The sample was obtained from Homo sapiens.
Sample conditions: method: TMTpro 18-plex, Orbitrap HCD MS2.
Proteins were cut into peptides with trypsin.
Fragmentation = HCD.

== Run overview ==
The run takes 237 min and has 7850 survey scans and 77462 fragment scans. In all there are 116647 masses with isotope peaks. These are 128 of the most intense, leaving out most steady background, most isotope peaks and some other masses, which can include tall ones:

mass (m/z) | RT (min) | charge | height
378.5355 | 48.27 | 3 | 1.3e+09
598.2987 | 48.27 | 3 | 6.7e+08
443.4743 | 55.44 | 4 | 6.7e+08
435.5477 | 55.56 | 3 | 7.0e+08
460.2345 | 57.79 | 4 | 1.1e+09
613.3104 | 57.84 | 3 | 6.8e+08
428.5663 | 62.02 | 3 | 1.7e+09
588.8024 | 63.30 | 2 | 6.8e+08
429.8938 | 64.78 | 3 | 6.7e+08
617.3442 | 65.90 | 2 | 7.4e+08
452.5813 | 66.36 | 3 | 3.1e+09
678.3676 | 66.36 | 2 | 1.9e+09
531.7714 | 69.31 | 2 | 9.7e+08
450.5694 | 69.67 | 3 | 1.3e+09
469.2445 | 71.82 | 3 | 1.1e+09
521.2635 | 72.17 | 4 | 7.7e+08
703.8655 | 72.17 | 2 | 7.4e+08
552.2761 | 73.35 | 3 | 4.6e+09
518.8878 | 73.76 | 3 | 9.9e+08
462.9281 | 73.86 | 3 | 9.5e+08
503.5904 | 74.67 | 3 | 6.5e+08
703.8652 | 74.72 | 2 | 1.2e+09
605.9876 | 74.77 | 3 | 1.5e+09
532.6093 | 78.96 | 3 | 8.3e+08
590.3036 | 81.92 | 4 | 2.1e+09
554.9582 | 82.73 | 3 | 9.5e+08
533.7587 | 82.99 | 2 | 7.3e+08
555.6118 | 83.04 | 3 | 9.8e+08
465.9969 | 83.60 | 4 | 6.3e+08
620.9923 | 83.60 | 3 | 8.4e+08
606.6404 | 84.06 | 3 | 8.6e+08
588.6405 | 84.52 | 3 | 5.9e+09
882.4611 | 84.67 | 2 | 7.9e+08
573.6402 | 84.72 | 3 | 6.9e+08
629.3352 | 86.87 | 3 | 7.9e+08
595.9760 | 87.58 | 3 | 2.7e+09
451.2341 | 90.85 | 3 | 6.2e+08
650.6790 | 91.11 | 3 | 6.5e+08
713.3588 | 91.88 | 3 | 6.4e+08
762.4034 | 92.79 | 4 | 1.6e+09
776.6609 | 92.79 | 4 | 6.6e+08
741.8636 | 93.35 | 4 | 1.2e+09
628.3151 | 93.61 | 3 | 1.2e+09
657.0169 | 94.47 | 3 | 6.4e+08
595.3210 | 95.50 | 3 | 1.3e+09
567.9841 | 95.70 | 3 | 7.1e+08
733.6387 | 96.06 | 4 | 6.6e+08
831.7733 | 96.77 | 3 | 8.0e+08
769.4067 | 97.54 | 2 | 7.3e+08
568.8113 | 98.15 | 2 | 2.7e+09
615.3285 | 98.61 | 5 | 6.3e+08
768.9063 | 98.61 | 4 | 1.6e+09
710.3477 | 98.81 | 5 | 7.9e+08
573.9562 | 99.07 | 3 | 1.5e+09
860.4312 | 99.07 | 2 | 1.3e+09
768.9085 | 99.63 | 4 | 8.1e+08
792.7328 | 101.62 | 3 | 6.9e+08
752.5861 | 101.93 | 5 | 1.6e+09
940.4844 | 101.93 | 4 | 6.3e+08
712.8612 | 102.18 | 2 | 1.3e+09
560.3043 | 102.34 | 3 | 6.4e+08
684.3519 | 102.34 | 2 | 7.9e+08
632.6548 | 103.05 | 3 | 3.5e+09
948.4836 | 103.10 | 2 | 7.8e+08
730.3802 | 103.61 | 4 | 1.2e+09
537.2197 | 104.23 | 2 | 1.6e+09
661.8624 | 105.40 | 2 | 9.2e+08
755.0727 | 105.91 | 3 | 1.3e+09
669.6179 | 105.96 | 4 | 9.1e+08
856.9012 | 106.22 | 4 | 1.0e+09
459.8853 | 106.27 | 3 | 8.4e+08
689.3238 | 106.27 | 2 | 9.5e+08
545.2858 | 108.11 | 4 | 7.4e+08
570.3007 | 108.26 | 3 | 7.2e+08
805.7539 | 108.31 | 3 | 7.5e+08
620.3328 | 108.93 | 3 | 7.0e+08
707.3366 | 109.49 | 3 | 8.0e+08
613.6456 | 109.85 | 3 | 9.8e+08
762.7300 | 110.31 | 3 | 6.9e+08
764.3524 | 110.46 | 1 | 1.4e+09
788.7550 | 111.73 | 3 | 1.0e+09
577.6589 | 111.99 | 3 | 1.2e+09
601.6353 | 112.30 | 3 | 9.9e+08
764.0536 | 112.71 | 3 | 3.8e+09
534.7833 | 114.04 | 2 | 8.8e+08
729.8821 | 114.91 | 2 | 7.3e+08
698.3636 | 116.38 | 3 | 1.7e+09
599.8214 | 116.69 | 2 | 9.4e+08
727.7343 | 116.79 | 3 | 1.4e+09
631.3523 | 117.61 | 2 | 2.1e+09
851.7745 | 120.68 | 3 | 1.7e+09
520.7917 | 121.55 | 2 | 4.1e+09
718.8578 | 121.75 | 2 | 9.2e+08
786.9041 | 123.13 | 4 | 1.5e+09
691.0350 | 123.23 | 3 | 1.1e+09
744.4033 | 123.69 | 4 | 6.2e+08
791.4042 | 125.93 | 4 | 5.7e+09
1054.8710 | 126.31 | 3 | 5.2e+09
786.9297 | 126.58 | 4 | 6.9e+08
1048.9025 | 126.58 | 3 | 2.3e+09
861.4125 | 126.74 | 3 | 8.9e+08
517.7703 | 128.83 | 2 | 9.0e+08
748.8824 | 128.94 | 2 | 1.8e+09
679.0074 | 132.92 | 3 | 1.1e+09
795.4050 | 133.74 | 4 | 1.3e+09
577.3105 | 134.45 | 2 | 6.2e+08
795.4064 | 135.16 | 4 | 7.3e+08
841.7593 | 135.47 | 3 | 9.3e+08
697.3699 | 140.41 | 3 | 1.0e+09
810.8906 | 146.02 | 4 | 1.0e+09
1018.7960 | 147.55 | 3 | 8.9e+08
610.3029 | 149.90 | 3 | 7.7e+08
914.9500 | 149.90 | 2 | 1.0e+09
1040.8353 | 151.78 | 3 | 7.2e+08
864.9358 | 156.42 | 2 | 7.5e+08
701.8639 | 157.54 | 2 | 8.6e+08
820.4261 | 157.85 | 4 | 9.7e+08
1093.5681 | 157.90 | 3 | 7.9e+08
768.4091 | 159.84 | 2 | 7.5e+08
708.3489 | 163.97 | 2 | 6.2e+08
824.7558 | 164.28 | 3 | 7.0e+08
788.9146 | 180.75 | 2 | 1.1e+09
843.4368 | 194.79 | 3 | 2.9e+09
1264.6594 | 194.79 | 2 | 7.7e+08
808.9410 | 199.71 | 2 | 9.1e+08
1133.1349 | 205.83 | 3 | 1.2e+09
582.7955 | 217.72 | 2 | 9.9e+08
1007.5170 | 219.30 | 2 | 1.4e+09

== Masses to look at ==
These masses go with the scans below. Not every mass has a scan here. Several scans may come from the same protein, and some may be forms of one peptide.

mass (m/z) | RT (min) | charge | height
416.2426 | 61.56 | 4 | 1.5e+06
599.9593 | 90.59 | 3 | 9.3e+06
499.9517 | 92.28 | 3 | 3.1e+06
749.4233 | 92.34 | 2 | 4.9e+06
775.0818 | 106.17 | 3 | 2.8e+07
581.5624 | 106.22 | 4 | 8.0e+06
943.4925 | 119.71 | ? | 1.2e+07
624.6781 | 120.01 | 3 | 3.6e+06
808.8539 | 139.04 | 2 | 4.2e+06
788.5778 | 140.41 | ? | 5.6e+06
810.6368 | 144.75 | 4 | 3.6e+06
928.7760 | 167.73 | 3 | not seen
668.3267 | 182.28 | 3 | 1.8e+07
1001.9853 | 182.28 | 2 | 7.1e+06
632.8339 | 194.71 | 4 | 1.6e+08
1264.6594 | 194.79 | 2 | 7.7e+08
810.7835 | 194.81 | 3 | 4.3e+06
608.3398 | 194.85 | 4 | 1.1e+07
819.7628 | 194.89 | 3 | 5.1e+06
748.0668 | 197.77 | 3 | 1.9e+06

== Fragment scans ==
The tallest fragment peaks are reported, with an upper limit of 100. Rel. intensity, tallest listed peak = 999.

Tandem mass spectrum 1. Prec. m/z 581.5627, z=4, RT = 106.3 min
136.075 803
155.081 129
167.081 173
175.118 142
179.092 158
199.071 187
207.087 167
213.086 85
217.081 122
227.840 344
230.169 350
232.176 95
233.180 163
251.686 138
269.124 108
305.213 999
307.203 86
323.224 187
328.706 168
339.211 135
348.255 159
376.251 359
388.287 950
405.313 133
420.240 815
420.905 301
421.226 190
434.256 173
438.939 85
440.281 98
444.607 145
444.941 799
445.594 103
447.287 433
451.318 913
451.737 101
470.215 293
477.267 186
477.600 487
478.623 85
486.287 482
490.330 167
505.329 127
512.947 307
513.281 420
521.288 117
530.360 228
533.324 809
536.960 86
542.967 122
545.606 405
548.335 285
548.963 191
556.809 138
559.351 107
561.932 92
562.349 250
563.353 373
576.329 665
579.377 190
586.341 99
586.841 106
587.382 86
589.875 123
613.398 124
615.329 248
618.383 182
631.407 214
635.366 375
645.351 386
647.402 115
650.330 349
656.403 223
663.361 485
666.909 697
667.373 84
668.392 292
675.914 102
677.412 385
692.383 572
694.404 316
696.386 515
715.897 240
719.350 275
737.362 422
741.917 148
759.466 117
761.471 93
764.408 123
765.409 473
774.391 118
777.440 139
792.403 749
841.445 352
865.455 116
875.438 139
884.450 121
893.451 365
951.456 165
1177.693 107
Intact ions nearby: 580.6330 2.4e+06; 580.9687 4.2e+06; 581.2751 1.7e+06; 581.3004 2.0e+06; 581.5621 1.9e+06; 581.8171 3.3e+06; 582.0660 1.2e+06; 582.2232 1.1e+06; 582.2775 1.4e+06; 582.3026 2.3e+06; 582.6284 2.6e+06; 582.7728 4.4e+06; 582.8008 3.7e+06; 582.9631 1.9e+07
Marked peaks: 451.318: y1 +K[TMTpro], 677.412: y3 +PE, 339.211: y3 2+, 667.373: y6 2+ +GK[TMTpro]S[Phospho], 715.897: y7 2+ +P, 477.600: y7 3+, 376.251: b1 +[TMTpro]-A, 447.287: b2 +A, 576.329: b3 +E, 663.361: b4 +S, 792.403: b5 +E, 893.451: b6 +T, 562.349: y2-H2O, 589.875: y5-H3PO4 2+, 618.383: y6-H3PO4 2+, 666.909: y7-H3PO4 2+, 865.455: y10-H2O 2+, 645.351: b4-H2O, 774.391: b5-H2O, 875.438: b6-H2O, 348.255: a1, 548.335: a3, 635.366: a4, 764.408: a5, 587.382: PGK[TMTpro] internal, 305.213: cleaved tag
Suggested sequence: [TMTpro]-AAESETPGK[TMTpro]S[Phospho]PEK[TMTpro] - 99%
Further peaks fit a co-eluting peptide: [TMTpro]-ESESVDK[TMTpro]VM[Oxidation]DQK[TMTpro] (4+, m/z 581.57): 521.288: b2, 579.377: y2, 650.330: b3, 694.404: y3, 737.362: b4, 951.456: b6

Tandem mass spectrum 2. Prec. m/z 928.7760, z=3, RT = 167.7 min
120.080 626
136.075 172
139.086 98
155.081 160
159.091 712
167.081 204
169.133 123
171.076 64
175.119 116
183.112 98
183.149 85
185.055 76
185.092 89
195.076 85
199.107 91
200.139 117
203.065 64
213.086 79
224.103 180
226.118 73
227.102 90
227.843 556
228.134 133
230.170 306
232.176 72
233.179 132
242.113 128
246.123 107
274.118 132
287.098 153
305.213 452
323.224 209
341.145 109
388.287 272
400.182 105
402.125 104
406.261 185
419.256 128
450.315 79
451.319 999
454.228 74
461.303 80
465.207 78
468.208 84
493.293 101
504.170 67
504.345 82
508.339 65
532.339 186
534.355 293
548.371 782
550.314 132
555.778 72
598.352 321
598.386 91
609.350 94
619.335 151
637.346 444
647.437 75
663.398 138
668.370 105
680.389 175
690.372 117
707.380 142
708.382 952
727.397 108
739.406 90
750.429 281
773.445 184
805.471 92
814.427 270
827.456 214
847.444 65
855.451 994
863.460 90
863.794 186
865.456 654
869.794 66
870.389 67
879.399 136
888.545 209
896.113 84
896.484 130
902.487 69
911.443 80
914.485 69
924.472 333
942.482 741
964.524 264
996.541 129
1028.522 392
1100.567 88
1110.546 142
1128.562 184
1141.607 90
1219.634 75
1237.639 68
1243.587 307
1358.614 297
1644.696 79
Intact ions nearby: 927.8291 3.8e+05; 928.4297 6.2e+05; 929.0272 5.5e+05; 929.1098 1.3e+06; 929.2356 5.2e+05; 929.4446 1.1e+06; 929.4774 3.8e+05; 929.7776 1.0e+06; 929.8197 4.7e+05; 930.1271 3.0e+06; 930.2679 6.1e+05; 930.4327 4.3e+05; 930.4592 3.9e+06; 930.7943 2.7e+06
Marked peaks: 451.319: y1 +K[TMTpro], 598.352: y2 +M[Oxidation], 727.397: y3 +E, 814.427: y4 +S, 1028.522: y6 +VD, 1141.607: y7 +L, 406.261: b1 +[TMTpro]-T, 493.293: b2 +S, 550.314: b3 +G, 637.346: b4 +S, 708.382: b5 +A, 855.451: b6 +F, 942.482: b7 +S, 1128.562: b8 +W, 1243.587: b9 +D, 1358.614: b10 +D, 534.355: y2-CH4SO, 663.398: y3-CH4SO, 750.429: y4-CH4SO, 865.456: y5-CH4SO, 911.443: y5-H2O, 964.524: y6-CH4SO, 1237.639: y8-H2O, 619.335: b4-H2O, 690.372: b5-H2O, 924.472: b7-H2O, 1110.546: b8-H2O, 609.350: a4, 680.389: a5, 827.456: a6, 914.485: a7, 1100.567: a8, 185.055: DS-H2O internal, 200.139: NL-CO internal, 203.065: DS internal, 228.134: NL internal, 246.123: SW-CO internal, 274.118: SW internal, 287.098: DNG internal, 402.125: DDNG internal, 504.170: SWDD internal, 120.080: Imm-F, 159.091: Imm-W, 305.213: cleaved tag
Suggested sequence: [TMTpro]-TSGSAFSWDDNGNLVDSEM[Oxidation]K[TMTpro] - 99%

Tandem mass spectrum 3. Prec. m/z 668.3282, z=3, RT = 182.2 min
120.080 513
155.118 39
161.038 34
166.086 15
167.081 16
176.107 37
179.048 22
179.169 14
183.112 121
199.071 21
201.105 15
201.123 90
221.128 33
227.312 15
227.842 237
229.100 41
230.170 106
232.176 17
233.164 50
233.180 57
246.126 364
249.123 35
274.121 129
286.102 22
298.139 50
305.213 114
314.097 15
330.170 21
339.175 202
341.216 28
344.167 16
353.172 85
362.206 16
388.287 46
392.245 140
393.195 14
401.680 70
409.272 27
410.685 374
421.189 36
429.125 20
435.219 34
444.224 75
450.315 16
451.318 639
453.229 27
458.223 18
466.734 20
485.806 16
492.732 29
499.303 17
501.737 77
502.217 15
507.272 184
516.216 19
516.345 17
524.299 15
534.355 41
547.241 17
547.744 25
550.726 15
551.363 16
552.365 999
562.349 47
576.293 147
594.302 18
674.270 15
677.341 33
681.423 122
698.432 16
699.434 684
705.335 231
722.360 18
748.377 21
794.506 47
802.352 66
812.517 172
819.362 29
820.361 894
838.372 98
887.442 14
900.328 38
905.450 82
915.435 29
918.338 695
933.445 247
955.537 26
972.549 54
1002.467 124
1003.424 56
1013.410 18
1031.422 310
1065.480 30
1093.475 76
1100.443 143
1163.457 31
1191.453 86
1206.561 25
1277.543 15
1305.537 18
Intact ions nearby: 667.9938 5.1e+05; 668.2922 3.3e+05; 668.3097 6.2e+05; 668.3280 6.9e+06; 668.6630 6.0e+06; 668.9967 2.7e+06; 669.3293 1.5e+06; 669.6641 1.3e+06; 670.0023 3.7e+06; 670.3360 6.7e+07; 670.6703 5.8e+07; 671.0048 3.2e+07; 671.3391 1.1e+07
Marked peaks: 451.318: y1 +K[TMTpro], 552.365: y2 +T, 699.434: y3 +F, 812.517: y4 +L, 972.549: y5 +C[Carbamidomethyl], 392.245: b1 +[TMTpro]-S, 507.272: b2 +D, 674.270: b3 +S[Phospho], 918.338: b5 +ED, 1031.422: b6 +I, 1191.453: b7 +C[Carbamidomethyl], 534.355: y2-H2O, 681.423: y3-H2O, 341.216: y3-H2O 2+, 794.506: y4-H2O, 576.293: b3-H3PO4, 705.335: b4-H3PO4, 820.361: b5-H3PO4, 900.328: b5-H2O, 933.445: b6-H3PO4, 1013.410: b6-H2O, 1093.475: b7-H3PO4, 1206.561: b8-H3PO4, 1003.424: a6, 1163.457: a7, 221.128: FT-CO internal, 246.126: IC[Carbamidomethyl]-CO internal, 249.123: FT internal, 274.121: IC[Carbamidomethyl] internal, 362.206: LFT internal, 421.189: C[Carbamidomethyl]LF internal, 120.080: Imm-F, 305.213: cleaved tag
Suggested sequence: [TMTpro]-SDS[Phospho]EDIC[Carbamidomethyl]LFTK[TMTpro] - 99%

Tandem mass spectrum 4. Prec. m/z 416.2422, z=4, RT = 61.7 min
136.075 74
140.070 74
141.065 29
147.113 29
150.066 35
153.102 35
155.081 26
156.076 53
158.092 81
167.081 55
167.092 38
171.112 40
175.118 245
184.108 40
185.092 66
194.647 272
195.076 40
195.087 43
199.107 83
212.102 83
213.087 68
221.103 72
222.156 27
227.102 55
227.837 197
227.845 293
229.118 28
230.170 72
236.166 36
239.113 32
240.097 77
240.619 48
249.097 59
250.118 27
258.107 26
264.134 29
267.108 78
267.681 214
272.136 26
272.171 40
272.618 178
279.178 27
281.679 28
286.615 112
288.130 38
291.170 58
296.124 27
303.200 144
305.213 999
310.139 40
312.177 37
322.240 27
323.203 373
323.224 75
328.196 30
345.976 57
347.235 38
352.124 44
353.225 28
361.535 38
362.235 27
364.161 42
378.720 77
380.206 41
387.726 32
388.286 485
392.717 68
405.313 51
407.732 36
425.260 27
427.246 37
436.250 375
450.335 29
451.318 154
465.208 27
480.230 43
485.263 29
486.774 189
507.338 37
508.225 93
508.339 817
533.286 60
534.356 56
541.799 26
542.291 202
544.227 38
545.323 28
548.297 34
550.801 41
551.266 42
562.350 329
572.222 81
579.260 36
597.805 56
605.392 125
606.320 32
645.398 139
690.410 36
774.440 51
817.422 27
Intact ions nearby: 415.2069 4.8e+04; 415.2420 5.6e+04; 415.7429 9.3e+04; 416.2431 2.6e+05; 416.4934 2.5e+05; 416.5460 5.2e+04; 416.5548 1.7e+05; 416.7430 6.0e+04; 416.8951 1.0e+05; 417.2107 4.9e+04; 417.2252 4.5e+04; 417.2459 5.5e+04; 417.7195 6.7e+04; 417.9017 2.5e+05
Marked peaks: 451.318: y1 +K[TMTpro], 508.339: y2 +G, 645.398: y3 +H, 323.203: y3 2+, 774.440: y4 +E, 387.726: y4 2+, 436.250: y5 2+ +P, 291.170: y5 3+, 486.774: y6 2+ +T, 550.801: y7 2+ +Q, 562.350: b2 +K[TMTpro]E, 281.679: b2 2+, 690.410: b3 +Q, 606.320: b8 2+, 378.720: y4-H2O 2+, 427.246: y5-H2O 2+, 541.799: y7-H2O 2+, 542.291: y7-NH3 2+, 545.323: b2-NH3, 597.805: b8-NH3 2+, 405.313: a1, 534.356: a2, 364.161: PEH internal, 465.208: TPEH internal, 305.213: cleaved tag
Suggested sequence: K[TMTpro]EQTPEHGK[TMTpro] - 95%

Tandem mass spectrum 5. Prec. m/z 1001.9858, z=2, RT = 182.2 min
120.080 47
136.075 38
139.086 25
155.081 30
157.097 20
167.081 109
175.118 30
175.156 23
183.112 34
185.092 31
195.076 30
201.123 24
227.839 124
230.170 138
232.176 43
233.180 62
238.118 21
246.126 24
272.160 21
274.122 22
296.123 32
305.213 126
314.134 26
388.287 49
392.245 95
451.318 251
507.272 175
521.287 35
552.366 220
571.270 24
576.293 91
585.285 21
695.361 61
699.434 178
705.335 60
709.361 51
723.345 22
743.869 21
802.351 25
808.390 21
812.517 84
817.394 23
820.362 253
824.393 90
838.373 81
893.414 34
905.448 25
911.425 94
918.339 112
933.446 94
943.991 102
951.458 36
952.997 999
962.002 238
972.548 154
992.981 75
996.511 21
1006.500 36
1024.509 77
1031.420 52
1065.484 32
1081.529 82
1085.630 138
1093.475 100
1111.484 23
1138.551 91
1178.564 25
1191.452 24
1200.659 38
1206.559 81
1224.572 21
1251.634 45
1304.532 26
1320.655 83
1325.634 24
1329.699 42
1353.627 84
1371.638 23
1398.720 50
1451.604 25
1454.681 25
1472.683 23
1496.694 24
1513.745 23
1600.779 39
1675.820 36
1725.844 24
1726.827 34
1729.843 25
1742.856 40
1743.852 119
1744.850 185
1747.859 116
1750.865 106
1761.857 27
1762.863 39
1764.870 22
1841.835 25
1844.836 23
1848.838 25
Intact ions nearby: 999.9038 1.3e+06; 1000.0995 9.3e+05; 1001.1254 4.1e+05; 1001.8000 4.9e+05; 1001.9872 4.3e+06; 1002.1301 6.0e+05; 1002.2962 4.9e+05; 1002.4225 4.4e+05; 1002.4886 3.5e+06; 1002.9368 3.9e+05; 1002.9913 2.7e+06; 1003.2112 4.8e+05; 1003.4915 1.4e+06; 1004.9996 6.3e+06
The same neutral mass as scan 3, in a different charge state and at about the same time. Shared peaks include that scan's b5, b6, b7, y1, y2, y3, y4 and y5.
Marked peaks: 451.318: y1 +K[TMTpro], 552.366: y2 +T, 699.434: y3 +F, 812.517: y4 +L, 972.548: y5 +C[Carbamidomethyl], 1085.630: y6 +I, 1200.659: y7 +D, 1329.699: y8 +E, 1496.694: y9 +S[Phospho], 392.245: b1 +[TMTpro]-S, 507.272: b2 +D, 918.339: b5 +S[Phospho]ED, 1031.420: b6 +I, 1191.452: b7 +C[Carbamidomethyl], 1304.532: b8 +L, 1451.604: b9 +F, 1398.720: y9-H3PO4, 1513.745: y10-H3PO4, 576.293: b3-H3PO4, 705.335: b4-H3PO4, 820.362: b5-H3PO4, 933.446: b6-H3PO4, 1093.475: b7-H3PO4, 1206.559: b8-H3PO4, 1353.627: b9-H3PO4, 1454.681: b10-H3PO4, 952.997: parent-H3PO4 2+, 992.981: parent-H2O 2+, 246.126: IC[Carbamidomethyl]-CO internal, 274.122: IC[Carbamidomethyl] internal, 120.080: Imm-F, 305.213: cleaved tag
Suggested sequence: [TMTpro]-SDS[Phospho]EDIC[Carbamidomethyl]LFTK[TMTpro] - 99%

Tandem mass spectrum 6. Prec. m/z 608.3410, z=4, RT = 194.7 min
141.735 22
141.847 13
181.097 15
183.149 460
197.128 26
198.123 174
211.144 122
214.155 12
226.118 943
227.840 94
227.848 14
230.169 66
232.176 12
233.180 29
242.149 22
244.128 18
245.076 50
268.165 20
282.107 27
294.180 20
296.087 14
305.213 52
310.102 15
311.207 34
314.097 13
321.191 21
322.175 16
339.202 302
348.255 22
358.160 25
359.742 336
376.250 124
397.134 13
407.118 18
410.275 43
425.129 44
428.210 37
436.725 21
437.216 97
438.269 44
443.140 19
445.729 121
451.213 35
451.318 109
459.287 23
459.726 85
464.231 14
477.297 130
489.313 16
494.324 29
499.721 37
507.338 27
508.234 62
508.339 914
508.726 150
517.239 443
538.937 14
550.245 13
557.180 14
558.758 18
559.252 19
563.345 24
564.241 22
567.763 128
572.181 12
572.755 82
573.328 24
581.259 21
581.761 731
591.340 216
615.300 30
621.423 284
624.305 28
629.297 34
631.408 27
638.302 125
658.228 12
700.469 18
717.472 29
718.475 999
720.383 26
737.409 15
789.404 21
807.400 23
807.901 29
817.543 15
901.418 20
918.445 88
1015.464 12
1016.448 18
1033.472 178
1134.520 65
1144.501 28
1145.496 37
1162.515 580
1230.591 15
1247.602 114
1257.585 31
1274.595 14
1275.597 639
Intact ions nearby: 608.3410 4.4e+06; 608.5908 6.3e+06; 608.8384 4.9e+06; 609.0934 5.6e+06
Marked peaks: 451.318: y1 +K[TMTpro], 508.339: y2 +G, 621.423: y3 +I, 718.475: y4 +P, 359.742: y4 2+, 817.543: y5 +V, 376.250: b1 +[TMTpro]-A, 477.297: b2 +T, 591.340: b3 +N, 720.383: b4 +E, 789.404: b5 +S[Dehydrated], 918.445: b6 +E, 1033.472: b7 +D, 1162.515: b8 +E, 1275.597: b9 +I, 700.469: y4-H2O, 459.287: b2-H2O, 573.328: b3-H2O, 901.418: b6-NH3, 1015.464: b7-H2O, 1016.448: b7-NH3, 1144.501: b8-H2O, 1145.496: b8-NH3, 1257.585: b9-H2O, 348.255: a1, 563.345: a3, 1134.520: a8, 1247.602: a9, 183.149: IP-CO internal, 197.128: VP internal, 198.123: PQ-CO internal, 211.144: IP internal, 214.155: QL-CO internal, 226.118: PQ internal, 242.149: QL internal, 245.076: ED internal, 268.165: PIG internal, 296.087: S[Dehydrated]ED-H2O internal, 314.097: S[Dehydrated]ED internal, 339.202: IPQ internal, 358.160: DEI internal, 438.269: PQLV internal, 443.140: ES[Dehydrated]ED internal, 305.213: cleaved tag
Suggested sequence: [TMTpro]-ATNES[Dehydrated]EDEIPQLVPIGK[TMTpro] - 90%

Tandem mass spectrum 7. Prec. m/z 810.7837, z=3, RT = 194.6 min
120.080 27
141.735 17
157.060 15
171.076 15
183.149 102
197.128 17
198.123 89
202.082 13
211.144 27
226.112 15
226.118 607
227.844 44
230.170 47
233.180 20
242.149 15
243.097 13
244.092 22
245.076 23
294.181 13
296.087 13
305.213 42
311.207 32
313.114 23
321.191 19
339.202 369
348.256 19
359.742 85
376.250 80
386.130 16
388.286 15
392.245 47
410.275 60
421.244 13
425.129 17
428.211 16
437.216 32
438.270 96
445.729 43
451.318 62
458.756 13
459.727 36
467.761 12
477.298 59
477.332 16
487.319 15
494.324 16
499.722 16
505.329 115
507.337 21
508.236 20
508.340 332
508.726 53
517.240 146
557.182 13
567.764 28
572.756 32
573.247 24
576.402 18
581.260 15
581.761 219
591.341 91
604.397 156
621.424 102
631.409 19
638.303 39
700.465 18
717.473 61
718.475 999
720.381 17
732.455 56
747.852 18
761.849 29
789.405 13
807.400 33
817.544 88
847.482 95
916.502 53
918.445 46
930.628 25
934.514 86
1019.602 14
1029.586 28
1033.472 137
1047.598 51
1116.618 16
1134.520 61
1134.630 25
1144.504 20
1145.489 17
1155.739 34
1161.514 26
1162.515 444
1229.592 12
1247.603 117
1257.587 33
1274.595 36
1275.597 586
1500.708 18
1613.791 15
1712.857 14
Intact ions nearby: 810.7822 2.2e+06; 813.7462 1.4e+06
Same neutral mass as scan 6, at another charge and at about the same time. Recurring here: scan 6's b8, b9, y1, y2, y3, y4, y4 2+ and y5.
Marked peaks: 451.318: y1 +K[TMTpro], 508.340: y2 +G, 621.424: y3 +I, 718.475: y4 +P, 359.742: y4 2+, 817.544: y5 +V, 930.628: y6 +L, 1155.739: y8 +PQ, 376.250: b1 +[TMTpro]-A, 477.298: b2 +T, 591.341: b3 +N, 720.381: b4 +E, 789.405: b5 +S[Dehydrated], 918.445: b6 +E, 1033.472: b7 +D, 1162.515: b8 +E, 1275.597: b9 +I, 1500.708: b11 +PQ, 1613.791: b12 +L, 1712.857: b13 +V, 604.397: y3-NH3, 700.465: y4-H2O, 1144.504: b8-H2O, 1145.489: b8-NH3, 1257.587: b9-H2O, 348.256: a1, 1134.520: a8, 1247.603: a9, 183.149: IP-CO internal, 197.128: VP internal, 198.123: PQ-CO internal, 211.144: IP internal, 226.118: PQ internal, 242.149: QL internal, 244.092: NE internal, 245.076: ED internal, 313.114: NES[Dehydrated] internal, 339.202: IPQ internal, 438.270: PQLV internal, 305.213: cleaved tag
Suggested sequence: [TMTpro]-ATNES[Dehydrated]EDEIPQLVPIGK[TMTpro] - 90%

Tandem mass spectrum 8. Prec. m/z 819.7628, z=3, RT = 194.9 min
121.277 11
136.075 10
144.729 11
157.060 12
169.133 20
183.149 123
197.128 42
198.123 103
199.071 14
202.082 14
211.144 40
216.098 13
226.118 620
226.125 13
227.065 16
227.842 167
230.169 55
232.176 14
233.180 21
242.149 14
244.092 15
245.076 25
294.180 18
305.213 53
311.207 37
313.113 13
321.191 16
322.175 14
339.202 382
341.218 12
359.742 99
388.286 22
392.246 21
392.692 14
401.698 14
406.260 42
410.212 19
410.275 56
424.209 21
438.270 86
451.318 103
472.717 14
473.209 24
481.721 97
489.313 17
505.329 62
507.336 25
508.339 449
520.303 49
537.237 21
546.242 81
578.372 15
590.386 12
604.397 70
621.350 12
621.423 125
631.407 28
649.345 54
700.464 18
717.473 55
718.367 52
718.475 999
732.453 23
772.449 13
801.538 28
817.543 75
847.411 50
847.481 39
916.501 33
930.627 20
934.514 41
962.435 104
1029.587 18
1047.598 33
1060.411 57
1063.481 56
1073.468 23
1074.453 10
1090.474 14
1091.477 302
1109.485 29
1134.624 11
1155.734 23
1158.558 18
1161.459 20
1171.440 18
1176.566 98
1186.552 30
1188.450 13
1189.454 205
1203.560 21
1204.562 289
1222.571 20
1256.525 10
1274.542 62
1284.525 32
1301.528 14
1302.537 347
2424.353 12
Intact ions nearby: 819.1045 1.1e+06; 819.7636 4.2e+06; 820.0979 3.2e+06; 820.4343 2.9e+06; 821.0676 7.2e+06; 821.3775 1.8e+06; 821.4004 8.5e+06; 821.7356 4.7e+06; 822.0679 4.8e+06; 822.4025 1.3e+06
Against scan 6, the neutral mass is about 26.93 Da heavier. Recurring here: that scan's y1, y2, y3, y4, y4 2+ and y5. Shifted by that mass: that scan's b7 to 1060.411 (b6 here), b8 to 1189.454 (b7 here), b9 to 1302.537 (b8 here).
Marked peaks: 451.318: y1 +K[TMTpro], 508.339: y2 +G, 621.423: y3 +I, 718.475: y4 +P, 359.742: y4 2+, 817.543: y5 +V, 930.627: y6 +L, 1155.734: y8 +PQ, 578.372: y8 2+, 406.260: b1 +[TMTpro]-T, 520.303: b2 +N, 649.345: b3 +E, 1060.411: b6 +S[Phospho]ED, 1189.454: b7 +E, 1302.537: b8 +I, 604.397: y3-NH3, 700.464: y4-H2O, 718.367: b4-H3PO4, 847.411: b5-H3PO4, 962.435: b6-H3PO4, 1091.477: b7-H3PO4, 1171.440: b7-H2O, 1204.562: b8-H3PO4, 1284.525: b8-H2O, 621.350: a3, 1161.459: a7, 1274.542: a8, 169.133: VP-CO internal, 183.149: IP-CO internal, 197.128: VP internal, 198.123: PQ-CO internal, 211.144: IP internal, 216.098: NE-CO internal, 226.118: PQ internal, 227.065: ED-H2O internal, 242.149: QL internal, 244.092: NE internal, 245.076: ED internal, 339.202: IPQ internal, 341.218: QLV internal, 438.270: PQLV internal, 305.213: cleaved tag
Suggested sequence: [TMTpro]-TNES[Phospho]EDEIPQLVPIGK[TMTpro] - 99%

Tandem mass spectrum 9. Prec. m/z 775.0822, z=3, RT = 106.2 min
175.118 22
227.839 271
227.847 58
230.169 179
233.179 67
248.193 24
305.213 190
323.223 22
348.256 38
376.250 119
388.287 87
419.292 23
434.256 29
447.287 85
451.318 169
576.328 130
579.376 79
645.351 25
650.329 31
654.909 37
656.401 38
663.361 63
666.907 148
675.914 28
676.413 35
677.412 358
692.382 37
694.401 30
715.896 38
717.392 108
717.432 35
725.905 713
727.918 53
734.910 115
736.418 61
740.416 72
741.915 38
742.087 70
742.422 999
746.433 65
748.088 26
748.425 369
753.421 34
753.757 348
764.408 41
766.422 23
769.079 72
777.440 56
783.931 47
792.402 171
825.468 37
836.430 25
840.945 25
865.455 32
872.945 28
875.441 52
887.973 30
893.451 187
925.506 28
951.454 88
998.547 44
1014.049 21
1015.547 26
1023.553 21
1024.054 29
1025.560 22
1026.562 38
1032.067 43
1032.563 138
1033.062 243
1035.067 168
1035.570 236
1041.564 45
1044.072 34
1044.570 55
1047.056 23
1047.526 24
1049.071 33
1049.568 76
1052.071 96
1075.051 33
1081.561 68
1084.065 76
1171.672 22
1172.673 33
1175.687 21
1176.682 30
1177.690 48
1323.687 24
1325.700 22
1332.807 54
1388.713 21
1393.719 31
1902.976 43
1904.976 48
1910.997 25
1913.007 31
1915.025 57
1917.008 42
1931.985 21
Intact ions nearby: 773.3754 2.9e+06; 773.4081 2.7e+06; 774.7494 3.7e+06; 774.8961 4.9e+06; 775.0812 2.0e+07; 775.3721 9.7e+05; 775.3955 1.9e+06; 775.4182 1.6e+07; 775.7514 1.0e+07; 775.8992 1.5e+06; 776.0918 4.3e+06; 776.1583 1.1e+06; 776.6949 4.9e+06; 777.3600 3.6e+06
The same neutral mass as scan 1, in a different charge state and at about the same time. Shared peaks include scan 1's b2, b3, b4, b5, b6, y1, y3 and y7 2+.
Marked peaks: 451.318: y1 +K[TMTpro], 677.412: y3 +PE, 715.896: y7 2+, 766.422: y8 2+ +T, 376.250: b1 +[TMTpro]-A, 447.287: b2 +A, 576.328: b3 +E, 663.361: b4 +S, 792.402: b5 +E, 893.451: b6 +T, 1047.526: b8 +PG, 740.416: b9 2+ +K[TMTpro], 746.433: y4-H3PO4, 1332.807: y7-H3PO4, 666.907: y7-H3PO4 2+, 717.432: y8-H3PO4 2+, 825.468: y10-H3PO4 2+, 865.455: y10-H2O 2+, 925.506: y12-H3PO4 2+, 645.351: b4-H2O, 875.441: b6-H2O, 887.973: b12-H3PO4 2+, 348.256: a1, 419.292: a2, 764.408: a5, 742.422: parent-H3PO4 3+, 769.079: parent-H2O 3+, 305.213: cleaved tag
Suggested sequence: [TMTpro]-AAESETPGK[TMTpro]S[Phospho]PEK[TMTpro] - 99%
Further peaks fit a co-eluting peptide: [TMTpro]-ESESVDK[TMTpro]VM[Oxidation]DQK[TMTpro] (3+, m/z 775.09): 579.376: y2, 650.329: b3, 694.401: y3, 836.430: b5, 951.454: b6

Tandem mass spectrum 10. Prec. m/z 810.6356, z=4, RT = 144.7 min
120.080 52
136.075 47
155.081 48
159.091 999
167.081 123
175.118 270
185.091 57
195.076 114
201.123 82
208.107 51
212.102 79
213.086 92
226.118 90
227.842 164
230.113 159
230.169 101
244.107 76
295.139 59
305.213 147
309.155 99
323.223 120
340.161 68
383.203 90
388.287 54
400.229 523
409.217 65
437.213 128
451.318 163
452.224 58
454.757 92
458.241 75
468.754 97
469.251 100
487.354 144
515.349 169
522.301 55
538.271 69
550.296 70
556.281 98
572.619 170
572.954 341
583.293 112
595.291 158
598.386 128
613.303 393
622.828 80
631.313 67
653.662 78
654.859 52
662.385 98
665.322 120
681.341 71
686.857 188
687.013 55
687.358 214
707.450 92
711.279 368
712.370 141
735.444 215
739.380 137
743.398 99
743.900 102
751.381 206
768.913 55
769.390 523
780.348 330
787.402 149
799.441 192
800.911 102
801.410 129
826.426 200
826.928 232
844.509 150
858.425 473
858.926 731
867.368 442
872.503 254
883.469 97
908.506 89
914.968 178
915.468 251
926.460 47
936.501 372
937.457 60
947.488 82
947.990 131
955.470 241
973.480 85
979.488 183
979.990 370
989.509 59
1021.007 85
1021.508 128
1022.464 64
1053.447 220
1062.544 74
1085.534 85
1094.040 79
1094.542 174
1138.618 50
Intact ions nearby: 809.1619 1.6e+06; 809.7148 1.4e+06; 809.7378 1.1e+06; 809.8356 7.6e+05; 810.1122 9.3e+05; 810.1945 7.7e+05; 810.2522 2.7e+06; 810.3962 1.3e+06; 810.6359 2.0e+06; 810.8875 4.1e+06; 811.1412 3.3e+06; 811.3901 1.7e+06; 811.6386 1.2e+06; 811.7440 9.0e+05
Marked peaks: 175.118: y1 +R, 400.229: y3 +PQ, 711.279: y6 +GSS[Phospho], 867.368: y8 +GV, 1053.447: y9 +W, 515.349: b2 +[TMTpro]-PI, 662.385: b3 +M[Oxidation], 799.441: b4 +H, 936.501: b5 +H, 468.754: b5 2+, 622.828: b8 2+ +PPN, 686.857: b9 2+ +Q, 458.241: b9 3+, 743.398: b10 2+ +I, 800.911: b11 2+ +D, 858.425: b12 2+ +D, 572.619: b12 3+, 914.968: b13 2+ +L, 979.488: b14 2+ +E, 687.013: b15 3+ +T, 1094.040: b16 2+ +Q, 1022.464: b24 3+, 383.203: y3-NH3, 469.251: y4-H3PO4, 556.281: y5-H3PO4, 613.303: y6-H3PO4, 712.370: y7-H3PO4, 769.390: y8-H3PO4, 955.470: y9-H3PO4, 598.386: b3-CH4SO, 735.444: b4-CH4SO, 872.503: b5-CH4SO, 1021.007: b15-H2O 2+, 1021.508: b15-NH3 2+, 1085.534: b16-NH3 2+, 487.354: a2, 908.506: a5, 212.102: PN internal, 226.118: PQ internal, 230.113: TQ internal, 244.107: WG internal, 309.155: PPN internal, 340.161: PNQ internal, 437.213: PPNQ internal, 550.296: PPNQI internal, 665.322: PPNQID internal, 159.091: Imm-W, 305.213: cleaved tag, 572.954: b12 3+ M+1, 687.358: b9 2+ M+1, 743.900: b10 2+ M+1, 801.410: b11 2+ M+1, 858.926: b12 2+ M+1, 915.468: b13 2+ M+1, 979.990: b14 2+ M+1, 1094.542: b16 2+ M+1
Suggested sequence: [TMTpro]-PIM[Oxidation]HHPPNQIDDLETQWGVGSS[Phospho]PQR - 95%

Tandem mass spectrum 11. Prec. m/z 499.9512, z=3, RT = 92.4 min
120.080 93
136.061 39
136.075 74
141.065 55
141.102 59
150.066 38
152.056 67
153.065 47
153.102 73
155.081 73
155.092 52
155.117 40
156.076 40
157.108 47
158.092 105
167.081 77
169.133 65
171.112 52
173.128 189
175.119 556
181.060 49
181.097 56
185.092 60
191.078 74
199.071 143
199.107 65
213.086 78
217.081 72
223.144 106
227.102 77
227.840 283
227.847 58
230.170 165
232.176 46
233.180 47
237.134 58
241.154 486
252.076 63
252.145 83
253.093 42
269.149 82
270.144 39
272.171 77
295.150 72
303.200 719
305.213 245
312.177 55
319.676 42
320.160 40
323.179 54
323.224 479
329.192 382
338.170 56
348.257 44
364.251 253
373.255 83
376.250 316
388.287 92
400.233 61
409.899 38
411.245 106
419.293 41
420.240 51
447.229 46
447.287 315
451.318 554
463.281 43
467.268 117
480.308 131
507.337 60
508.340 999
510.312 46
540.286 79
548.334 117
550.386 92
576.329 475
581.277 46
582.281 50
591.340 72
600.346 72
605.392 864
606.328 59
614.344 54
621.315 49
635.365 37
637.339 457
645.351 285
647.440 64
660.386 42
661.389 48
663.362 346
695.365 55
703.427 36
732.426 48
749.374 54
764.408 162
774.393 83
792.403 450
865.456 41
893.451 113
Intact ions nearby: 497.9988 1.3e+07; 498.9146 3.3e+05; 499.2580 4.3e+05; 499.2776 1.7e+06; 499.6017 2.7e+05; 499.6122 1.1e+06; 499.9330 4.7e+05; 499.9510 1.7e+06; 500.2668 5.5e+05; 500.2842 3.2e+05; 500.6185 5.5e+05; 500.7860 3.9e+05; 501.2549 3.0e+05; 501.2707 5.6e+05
Against scan 1, the neutral mass is about 825.39 Da lighter. Shared peaks include that scan's b1, b2, b3, b4, b5, b6 and y1. Shifted by that mass, divided by the ion's charge: that scan's y7 2+ to 303.200 (y3 2+ here).
Marked peaks: 451.318: y1 +K[TMTpro], 508.340: y2 +G, 605.392: y3 +P, 303.200: y3 2+, 376.250: b1 +[TMTpro]-A, 447.287: b2 +A, 576.329: b3 +E, 663.362: b4 +S, 792.403: b5 +E, 893.451: b6 +T, 645.351: b4-H2O, 774.393: b5-H2O, 348.257: a1, 419.293: a2, 548.334: a3, 635.365: a4, 764.408: a5, 865.456: a6, 155.081: PG internal, 171.112: TP-CO internal, 181.097: TP-H2O internal, 199.071: ES-H2O internal, 199.107: TP internal, 217.081: ES internal, 305.213: cleaved tag
Suggested sequence: [TMTpro]-AAESETPGK[TMTpro] - 99%

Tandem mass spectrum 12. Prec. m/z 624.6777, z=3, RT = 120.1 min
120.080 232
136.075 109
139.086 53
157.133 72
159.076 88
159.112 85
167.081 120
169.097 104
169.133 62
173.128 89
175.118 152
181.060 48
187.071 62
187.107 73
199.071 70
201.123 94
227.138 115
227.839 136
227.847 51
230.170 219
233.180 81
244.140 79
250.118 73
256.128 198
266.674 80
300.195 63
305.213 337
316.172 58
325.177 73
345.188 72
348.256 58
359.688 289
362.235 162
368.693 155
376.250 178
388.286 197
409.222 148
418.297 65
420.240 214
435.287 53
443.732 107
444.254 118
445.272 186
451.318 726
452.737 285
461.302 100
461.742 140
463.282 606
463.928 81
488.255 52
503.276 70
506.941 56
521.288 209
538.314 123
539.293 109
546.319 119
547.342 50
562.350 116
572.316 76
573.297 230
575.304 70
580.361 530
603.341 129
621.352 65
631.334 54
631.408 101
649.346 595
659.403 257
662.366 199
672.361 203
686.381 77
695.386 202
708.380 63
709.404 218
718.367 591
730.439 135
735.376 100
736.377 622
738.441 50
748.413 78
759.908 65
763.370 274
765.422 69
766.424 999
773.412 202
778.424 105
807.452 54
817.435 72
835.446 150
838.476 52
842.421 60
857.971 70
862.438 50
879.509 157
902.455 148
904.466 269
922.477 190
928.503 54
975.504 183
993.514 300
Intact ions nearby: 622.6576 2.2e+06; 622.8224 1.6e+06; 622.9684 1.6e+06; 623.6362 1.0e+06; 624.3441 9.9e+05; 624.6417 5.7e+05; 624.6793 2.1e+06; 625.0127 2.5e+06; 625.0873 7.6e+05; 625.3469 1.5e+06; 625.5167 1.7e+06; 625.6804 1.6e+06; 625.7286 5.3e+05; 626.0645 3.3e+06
Marked peaks: 451.318: y1 +K[TMTpro], 580.361: y2 +E, 709.404: y3 +E, 766.424: y4 +G, 879.509: y5 +I, 420.240: b1 +[TMTpro]-D, 521.288: b2 +T, 649.346: b3 +Q, 736.377: b4 +S, 835.446: b5 +V, 922.477: b6 +S, 993.514: b7 +A, 562.350: y2-H2O, 748.413: y4-H2O, 603.341: y9-H2O 2+, 503.276: b2-H2O, 631.334: b3-H2O, 718.367: b4-H2O, 817.435: b5-H2O, 904.466: b6-H2O, 975.504: b7-H2O, 621.352: a3, 708.380: a4, 807.452: a5, 159.076: SA internal, 159.112: SV-CO internal, 169.097: SV-H2O internal, 187.071: GE internal, 187.107: SV internal, 305.213: cleaved tag
Suggested sequence: [TMTpro]-DTQSVSAIGEEK[TMTpro] - 99%

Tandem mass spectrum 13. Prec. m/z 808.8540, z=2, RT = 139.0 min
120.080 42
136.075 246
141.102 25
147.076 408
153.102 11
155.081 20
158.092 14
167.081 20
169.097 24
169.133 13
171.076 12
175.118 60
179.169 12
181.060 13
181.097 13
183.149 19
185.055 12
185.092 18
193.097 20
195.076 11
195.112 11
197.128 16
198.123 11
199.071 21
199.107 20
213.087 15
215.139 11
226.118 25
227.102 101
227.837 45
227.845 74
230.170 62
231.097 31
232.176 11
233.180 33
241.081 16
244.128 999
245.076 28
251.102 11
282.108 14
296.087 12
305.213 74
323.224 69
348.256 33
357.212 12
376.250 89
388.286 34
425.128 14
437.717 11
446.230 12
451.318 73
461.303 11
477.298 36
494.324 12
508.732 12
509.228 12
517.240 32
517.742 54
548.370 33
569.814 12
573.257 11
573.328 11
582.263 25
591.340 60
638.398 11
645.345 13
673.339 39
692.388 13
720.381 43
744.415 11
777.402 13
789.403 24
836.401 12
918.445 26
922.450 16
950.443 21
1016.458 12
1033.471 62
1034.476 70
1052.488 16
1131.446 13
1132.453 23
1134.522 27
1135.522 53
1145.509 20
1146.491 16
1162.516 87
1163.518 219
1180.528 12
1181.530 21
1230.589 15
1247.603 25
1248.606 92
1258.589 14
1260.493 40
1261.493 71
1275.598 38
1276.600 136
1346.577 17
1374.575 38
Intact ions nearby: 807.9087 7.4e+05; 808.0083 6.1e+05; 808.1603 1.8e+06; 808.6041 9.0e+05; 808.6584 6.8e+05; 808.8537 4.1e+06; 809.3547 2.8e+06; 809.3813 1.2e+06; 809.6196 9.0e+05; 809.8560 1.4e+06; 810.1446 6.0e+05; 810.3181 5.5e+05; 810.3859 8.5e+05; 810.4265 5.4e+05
Against scan 7, this peptide measures about 813.64 Da lighter. Shared peaks include scan 7's b1, b2, b3 and b4.
Marked peaks: 147.076: y1 +Q, 244.128: y2 +P, 357.212: y3 +I, 376.250: b1 +[TMTpro]-A, 477.298: b2 +T, 591.340: b3 +N, 720.381: b4 +E, 1131.446: b7 +S[Phospho]ED, 1260.493: b8 +E, 226.118: y2-H2O, 227.102: y2-NH3, 573.328: b3-H2O, 789.403: b5-H3PO4, 918.445: b6-H3PO4, 1033.471: b7-H3PO4, 1162.516: b8-H3PO4, 1275.598: b9-H3PO4, 348.256: a1, 692.388: a4, 245.076: ED internal, 305.213: cleaved tag, 1034.476: b7-H3PO4 M+1
Suggested sequence: [TMTpro]-ATNES[Phospho]EDEIPQ - 99%

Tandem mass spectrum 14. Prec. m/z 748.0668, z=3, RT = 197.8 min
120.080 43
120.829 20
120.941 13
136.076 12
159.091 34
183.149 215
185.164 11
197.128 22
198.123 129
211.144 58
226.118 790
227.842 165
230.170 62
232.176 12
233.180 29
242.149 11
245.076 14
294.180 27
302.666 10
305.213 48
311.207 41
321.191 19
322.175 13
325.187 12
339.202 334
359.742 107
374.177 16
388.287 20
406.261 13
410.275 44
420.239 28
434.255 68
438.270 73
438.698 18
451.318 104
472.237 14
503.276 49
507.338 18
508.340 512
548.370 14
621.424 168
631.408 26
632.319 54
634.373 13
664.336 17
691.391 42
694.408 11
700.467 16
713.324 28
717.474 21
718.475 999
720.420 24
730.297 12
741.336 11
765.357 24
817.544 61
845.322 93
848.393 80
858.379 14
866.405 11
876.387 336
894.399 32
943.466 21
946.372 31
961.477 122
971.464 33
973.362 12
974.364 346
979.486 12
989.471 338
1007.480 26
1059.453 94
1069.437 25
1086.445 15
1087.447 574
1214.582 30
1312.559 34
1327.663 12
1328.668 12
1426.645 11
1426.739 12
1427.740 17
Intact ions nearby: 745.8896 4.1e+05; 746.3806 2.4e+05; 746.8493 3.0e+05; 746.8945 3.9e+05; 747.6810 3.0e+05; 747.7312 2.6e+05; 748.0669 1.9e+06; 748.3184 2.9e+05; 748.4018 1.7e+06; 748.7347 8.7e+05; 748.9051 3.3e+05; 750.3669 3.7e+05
Against scan 8, the neutral mass is about 215.09 Da lighter. Recurring here: that scan's y1, y2, y3, y4, y4 2+ and y5. Shifted by that mass: scan 8's b3 to 434.255 (b1 here), b6 to 845.322 (b4 here), b7 to 974.364 (b5 here), b8 to 1087.447 (b6 here).
Marked peaks: 451.318: y1 +K[TMTpro], 508.340: y2 +G, 621.424: y3 +I, 718.475: y4 +P, 359.742: y4 2+, 817.544: y5 +V, 434.255: b1 +[TMTpro]-E, 730.297: b3 +S[Phospho]E, 845.322: b4 +D, 974.364: b5 +E, 1087.447: b6 +I, 1312.559: b8 +PQ, 700.467: y4-H2O, 503.276: b2-H3PO4, 632.319: b3-H3PO4, 876.387: b5-H3PO4, 989.471: b6-H3PO4, 1069.437: b6-H2O, 1214.582: b8-H3PO4, 1327.663: b9-H3PO4, 1426.739: b10-H3PO4, 406.261: a1, 946.372: a5, 1059.453: a6, 183.149: IP-CO internal, 197.128: VP internal, 198.123: PQ-CO internal, 211.144: IP internal, 226.118: PQ internal, 242.149: QL internal, 245.076: ED internal, 339.202: IPQ internal, 438.270: PQLV internal, 305.213: cleaved tag, 1328.668: b9-H3PO4 M+1, 1427.740: b10-H3PO4 M+1
Suggested sequence: [TMTpro]-ES[Phospho]EDEIPQLVPIGK[TMTpro] - 99%

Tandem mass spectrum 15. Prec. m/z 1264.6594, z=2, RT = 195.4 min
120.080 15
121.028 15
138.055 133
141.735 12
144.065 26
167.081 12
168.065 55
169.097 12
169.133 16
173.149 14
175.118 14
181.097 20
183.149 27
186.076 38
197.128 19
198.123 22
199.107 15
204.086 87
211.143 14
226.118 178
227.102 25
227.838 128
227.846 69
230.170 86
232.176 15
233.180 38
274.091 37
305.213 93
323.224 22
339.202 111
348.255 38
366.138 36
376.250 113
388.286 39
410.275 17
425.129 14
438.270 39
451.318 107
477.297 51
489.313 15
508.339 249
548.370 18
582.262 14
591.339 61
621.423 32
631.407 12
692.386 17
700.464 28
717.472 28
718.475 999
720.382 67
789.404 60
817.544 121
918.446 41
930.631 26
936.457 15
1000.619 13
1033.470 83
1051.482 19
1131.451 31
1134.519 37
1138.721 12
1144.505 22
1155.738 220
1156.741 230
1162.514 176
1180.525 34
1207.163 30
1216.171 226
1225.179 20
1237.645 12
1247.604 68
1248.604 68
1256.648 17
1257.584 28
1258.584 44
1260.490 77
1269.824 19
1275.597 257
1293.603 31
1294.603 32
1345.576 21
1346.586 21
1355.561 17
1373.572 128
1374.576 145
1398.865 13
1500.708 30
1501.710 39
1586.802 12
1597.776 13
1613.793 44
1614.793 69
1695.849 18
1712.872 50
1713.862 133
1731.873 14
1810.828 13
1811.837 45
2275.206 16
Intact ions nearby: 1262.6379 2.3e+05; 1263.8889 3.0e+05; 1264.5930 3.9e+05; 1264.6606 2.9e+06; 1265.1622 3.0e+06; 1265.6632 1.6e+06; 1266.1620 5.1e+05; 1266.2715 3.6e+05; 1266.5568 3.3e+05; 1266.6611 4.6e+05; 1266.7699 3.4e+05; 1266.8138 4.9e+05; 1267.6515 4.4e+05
Against scan 8, the neutral mass is about 71.04 Da heavier. Recurring here: scan 8's y1, y2, y3, y4, y5, y6 and y8. Shifted by that mass: that scan's b1 to 477.297 (b2 here), b2 to 591.339 (b3 here), b3 to 720.382 (b4 here), b6 to 1131.451 (b7 here), b7 to 1260.490 (b8 here).
Marked peaks: 451.318: y1 +K[TMTpro], 508.339: y2 +G, 621.423: y3 +I, 718.475: y4 +P, 817.544: y5 +V, 930.631: y6 +L, 1155.738: y8 +PQ, 376.250: b1 +[TMTpro]-A, 477.297: b2 +T, 591.339: b3 +N, 720.382: b4 +E, 1131.451: b7 +S[Phospho]ED, 1260.490: b8 +E, 1373.572: b9 +I, 1810.828: b13, 700.464: y4-H2O, 1138.721: y8-NH3, 789.404: b5-H3PO4, 918.446: b6-H3PO4, 1033.470: b7-H3PO4, 1162.514: b8-H3PO4, 1275.597: b9-H3PO4, 1355.561: b9-H2O, 1500.708: b11-H3PO4, 1613.793: b12-H3PO4, 1712.872: b13-H3PO4, 348.255: a1, 692.386: a4, 1345.576: a9, 169.133: VP-CO internal, 183.149: IP-CO internal, 197.128: VP internal, 198.123: PQ-CO internal, 211.143: IP internal, 226.118: PQ internal, 339.202: IPQ internal, 438.270: PQLV internal, 305.213: cleaved tag, 1156.741: y8 M+1, 1346.586: a9 M+1, 1374.576: b9 M+1, 1501.710: b11-H3PO4 M+1, 1614.793: b12-H3PO4 M+1
Suggested sequence: [TMTpro]-ATNES[Phospho]EDEIPQLVPIGK[TMTpro] - 99%

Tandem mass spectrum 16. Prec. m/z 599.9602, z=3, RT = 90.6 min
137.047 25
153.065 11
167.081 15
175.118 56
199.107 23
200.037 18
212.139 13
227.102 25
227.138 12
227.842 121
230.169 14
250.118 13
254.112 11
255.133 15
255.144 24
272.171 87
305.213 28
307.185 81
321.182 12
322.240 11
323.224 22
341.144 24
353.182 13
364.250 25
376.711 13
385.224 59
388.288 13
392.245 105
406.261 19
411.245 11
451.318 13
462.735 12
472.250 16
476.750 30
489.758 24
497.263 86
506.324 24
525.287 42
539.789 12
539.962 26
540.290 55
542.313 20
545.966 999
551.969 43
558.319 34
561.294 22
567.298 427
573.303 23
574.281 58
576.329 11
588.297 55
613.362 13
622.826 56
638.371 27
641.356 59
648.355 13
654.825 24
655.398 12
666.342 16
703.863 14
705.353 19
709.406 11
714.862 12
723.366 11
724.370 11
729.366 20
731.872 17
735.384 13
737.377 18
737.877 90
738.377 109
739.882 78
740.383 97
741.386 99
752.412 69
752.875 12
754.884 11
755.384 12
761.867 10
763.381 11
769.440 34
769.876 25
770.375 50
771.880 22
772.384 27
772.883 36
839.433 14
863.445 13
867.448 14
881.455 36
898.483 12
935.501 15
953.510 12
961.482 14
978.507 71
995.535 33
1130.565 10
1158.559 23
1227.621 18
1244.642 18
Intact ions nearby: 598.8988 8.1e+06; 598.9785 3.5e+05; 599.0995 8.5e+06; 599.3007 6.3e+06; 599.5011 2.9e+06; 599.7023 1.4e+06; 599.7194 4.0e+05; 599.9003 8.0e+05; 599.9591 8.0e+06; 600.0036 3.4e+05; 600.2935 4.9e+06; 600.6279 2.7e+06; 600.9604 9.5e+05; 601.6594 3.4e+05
Marked peaks: 175.118: y1 +R, 272.171: y2 +P, 542.313: y4 +NR, 655.398: y5 +L, 769.440: y6 +N, 385.224: y6 2+, 898.483: y7 +E, 995.535: y8 +P, 392.245: b1 +[TMTpro]-S, 255.144: y2-NH3, 411.245: y3-NH3, 525.287: y4-NH3, 638.371: y5-NH3, 752.412: y6-NH3, 376.711: y6-NH3 2+, 881.455: y7-NH3, 978.507: y8-NH3, 489.758: y8-NH3 2+, 654.825: y11-H3PO4 2+, 558.319: b3-H3PO4, 705.353: b4-H3PO4, 714.862: b10-H3PO4 2+, 364.250: a1, 567.298: parent-H3PO4 3+, 341.144: PEN internal, 724.370: PENLNR internal, 305.213: cleaved tag
Suggested sequence: [TMTpro]-SPS[Phospho]M[Oxidation]PENLNRPR - 95%

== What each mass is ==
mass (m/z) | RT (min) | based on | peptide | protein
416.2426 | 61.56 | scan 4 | K[TMTpro]EQTPEHGK[TMTpro] | RSL1D1
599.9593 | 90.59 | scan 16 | [TMTpro]-SPS[Phospho]M[Oxidation]PENLNRPR | CDC25C (or a close relative)
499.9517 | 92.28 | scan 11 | [TMTpro]-AAESETPGK[TMTpro] | RSL1D1
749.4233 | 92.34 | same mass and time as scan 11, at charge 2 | [TMTpro]-AAESETPGK[TMTpro] | RSL1D1
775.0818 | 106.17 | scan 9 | [TMTpro]-AAESETPGK[TMTpro]S[Phospho]PEK[TMTpro] | RSL1D1
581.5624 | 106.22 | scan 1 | [TMTpro]-AAESETPGK[TMTpro]S[Phospho]PEK[TMTpro] | RSL1D1
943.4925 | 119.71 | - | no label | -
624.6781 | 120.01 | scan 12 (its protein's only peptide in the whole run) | [TMTpro]-DTQSVSAIGEEK[TMTpro] | RBM28 (rests on one peptide)
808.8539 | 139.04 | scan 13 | [TMTpro]-ATNES[Phospho]EDEIPQ | RSL1D1
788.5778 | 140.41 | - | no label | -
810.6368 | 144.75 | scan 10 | [TMTpro]-PIM[Oxidation]HHPPNQIDDLETQWGVGSS[Phospho]PQR | KIF2A
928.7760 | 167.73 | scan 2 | [TMTpro]-TSGSAFSWDDNGNLVDSEM[Oxidation]K[TMTpro] | CDC25C
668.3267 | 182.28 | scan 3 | [TMTpro]-SDS[Phospho]EDIC[Carbamidomethyl]LFTK[TMTpro] | RSL1D1
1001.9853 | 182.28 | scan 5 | [TMTpro]-SDS[Phospho]EDIC[Carbamidomethyl]LFTK[TMTpro] | RSL1D1
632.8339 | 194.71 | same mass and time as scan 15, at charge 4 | [TMTpro]-ATNES[Phospho]EDEIPQLVPIGK[TMTpro] | RSL1D1
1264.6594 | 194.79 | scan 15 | [TMTpro]-ATNES[Phospho]EDEIPQLVPIGK[TMTpro] | RSL1D1
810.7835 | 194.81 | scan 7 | [TMTpro]-ATNES[Dehydrated]EDEIPQLVPIGK[TMTpro] | RSL1D1
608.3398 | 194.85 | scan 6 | [TMTpro]-ATNES[Dehydrated]EDEIPQLVPIGK[TMTpro] | RSL1D1
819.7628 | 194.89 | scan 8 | [TMTpro]-TNES[Phospho]EDEIPQLVPIGK[TMTpro] | RSL1D1
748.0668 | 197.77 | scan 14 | [TMTpro]-ES[Phospho]EDEIPQLVPIGK[TMTpro] | RSL1D1

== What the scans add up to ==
- Scans 1, 3, 4, 5, 6, 7, 8, 9, 11, 13, 14 and 15: 8 peptides of Ribosomal L1 domain-containing protein 1 (RSL1D1, O76021). These scans cover residues 90-100, 337-345, 357-373 and 418-430 of its 490 residues.
- Scans 2 and 16: 2 peptides of Isoform 5 of M-phase inducer phosphatase 3 (CDC25C, P30307-4). These scans cover residues 72-91 and 141-152 of its 400 residues. 1 of the peptides could also come from a close relative.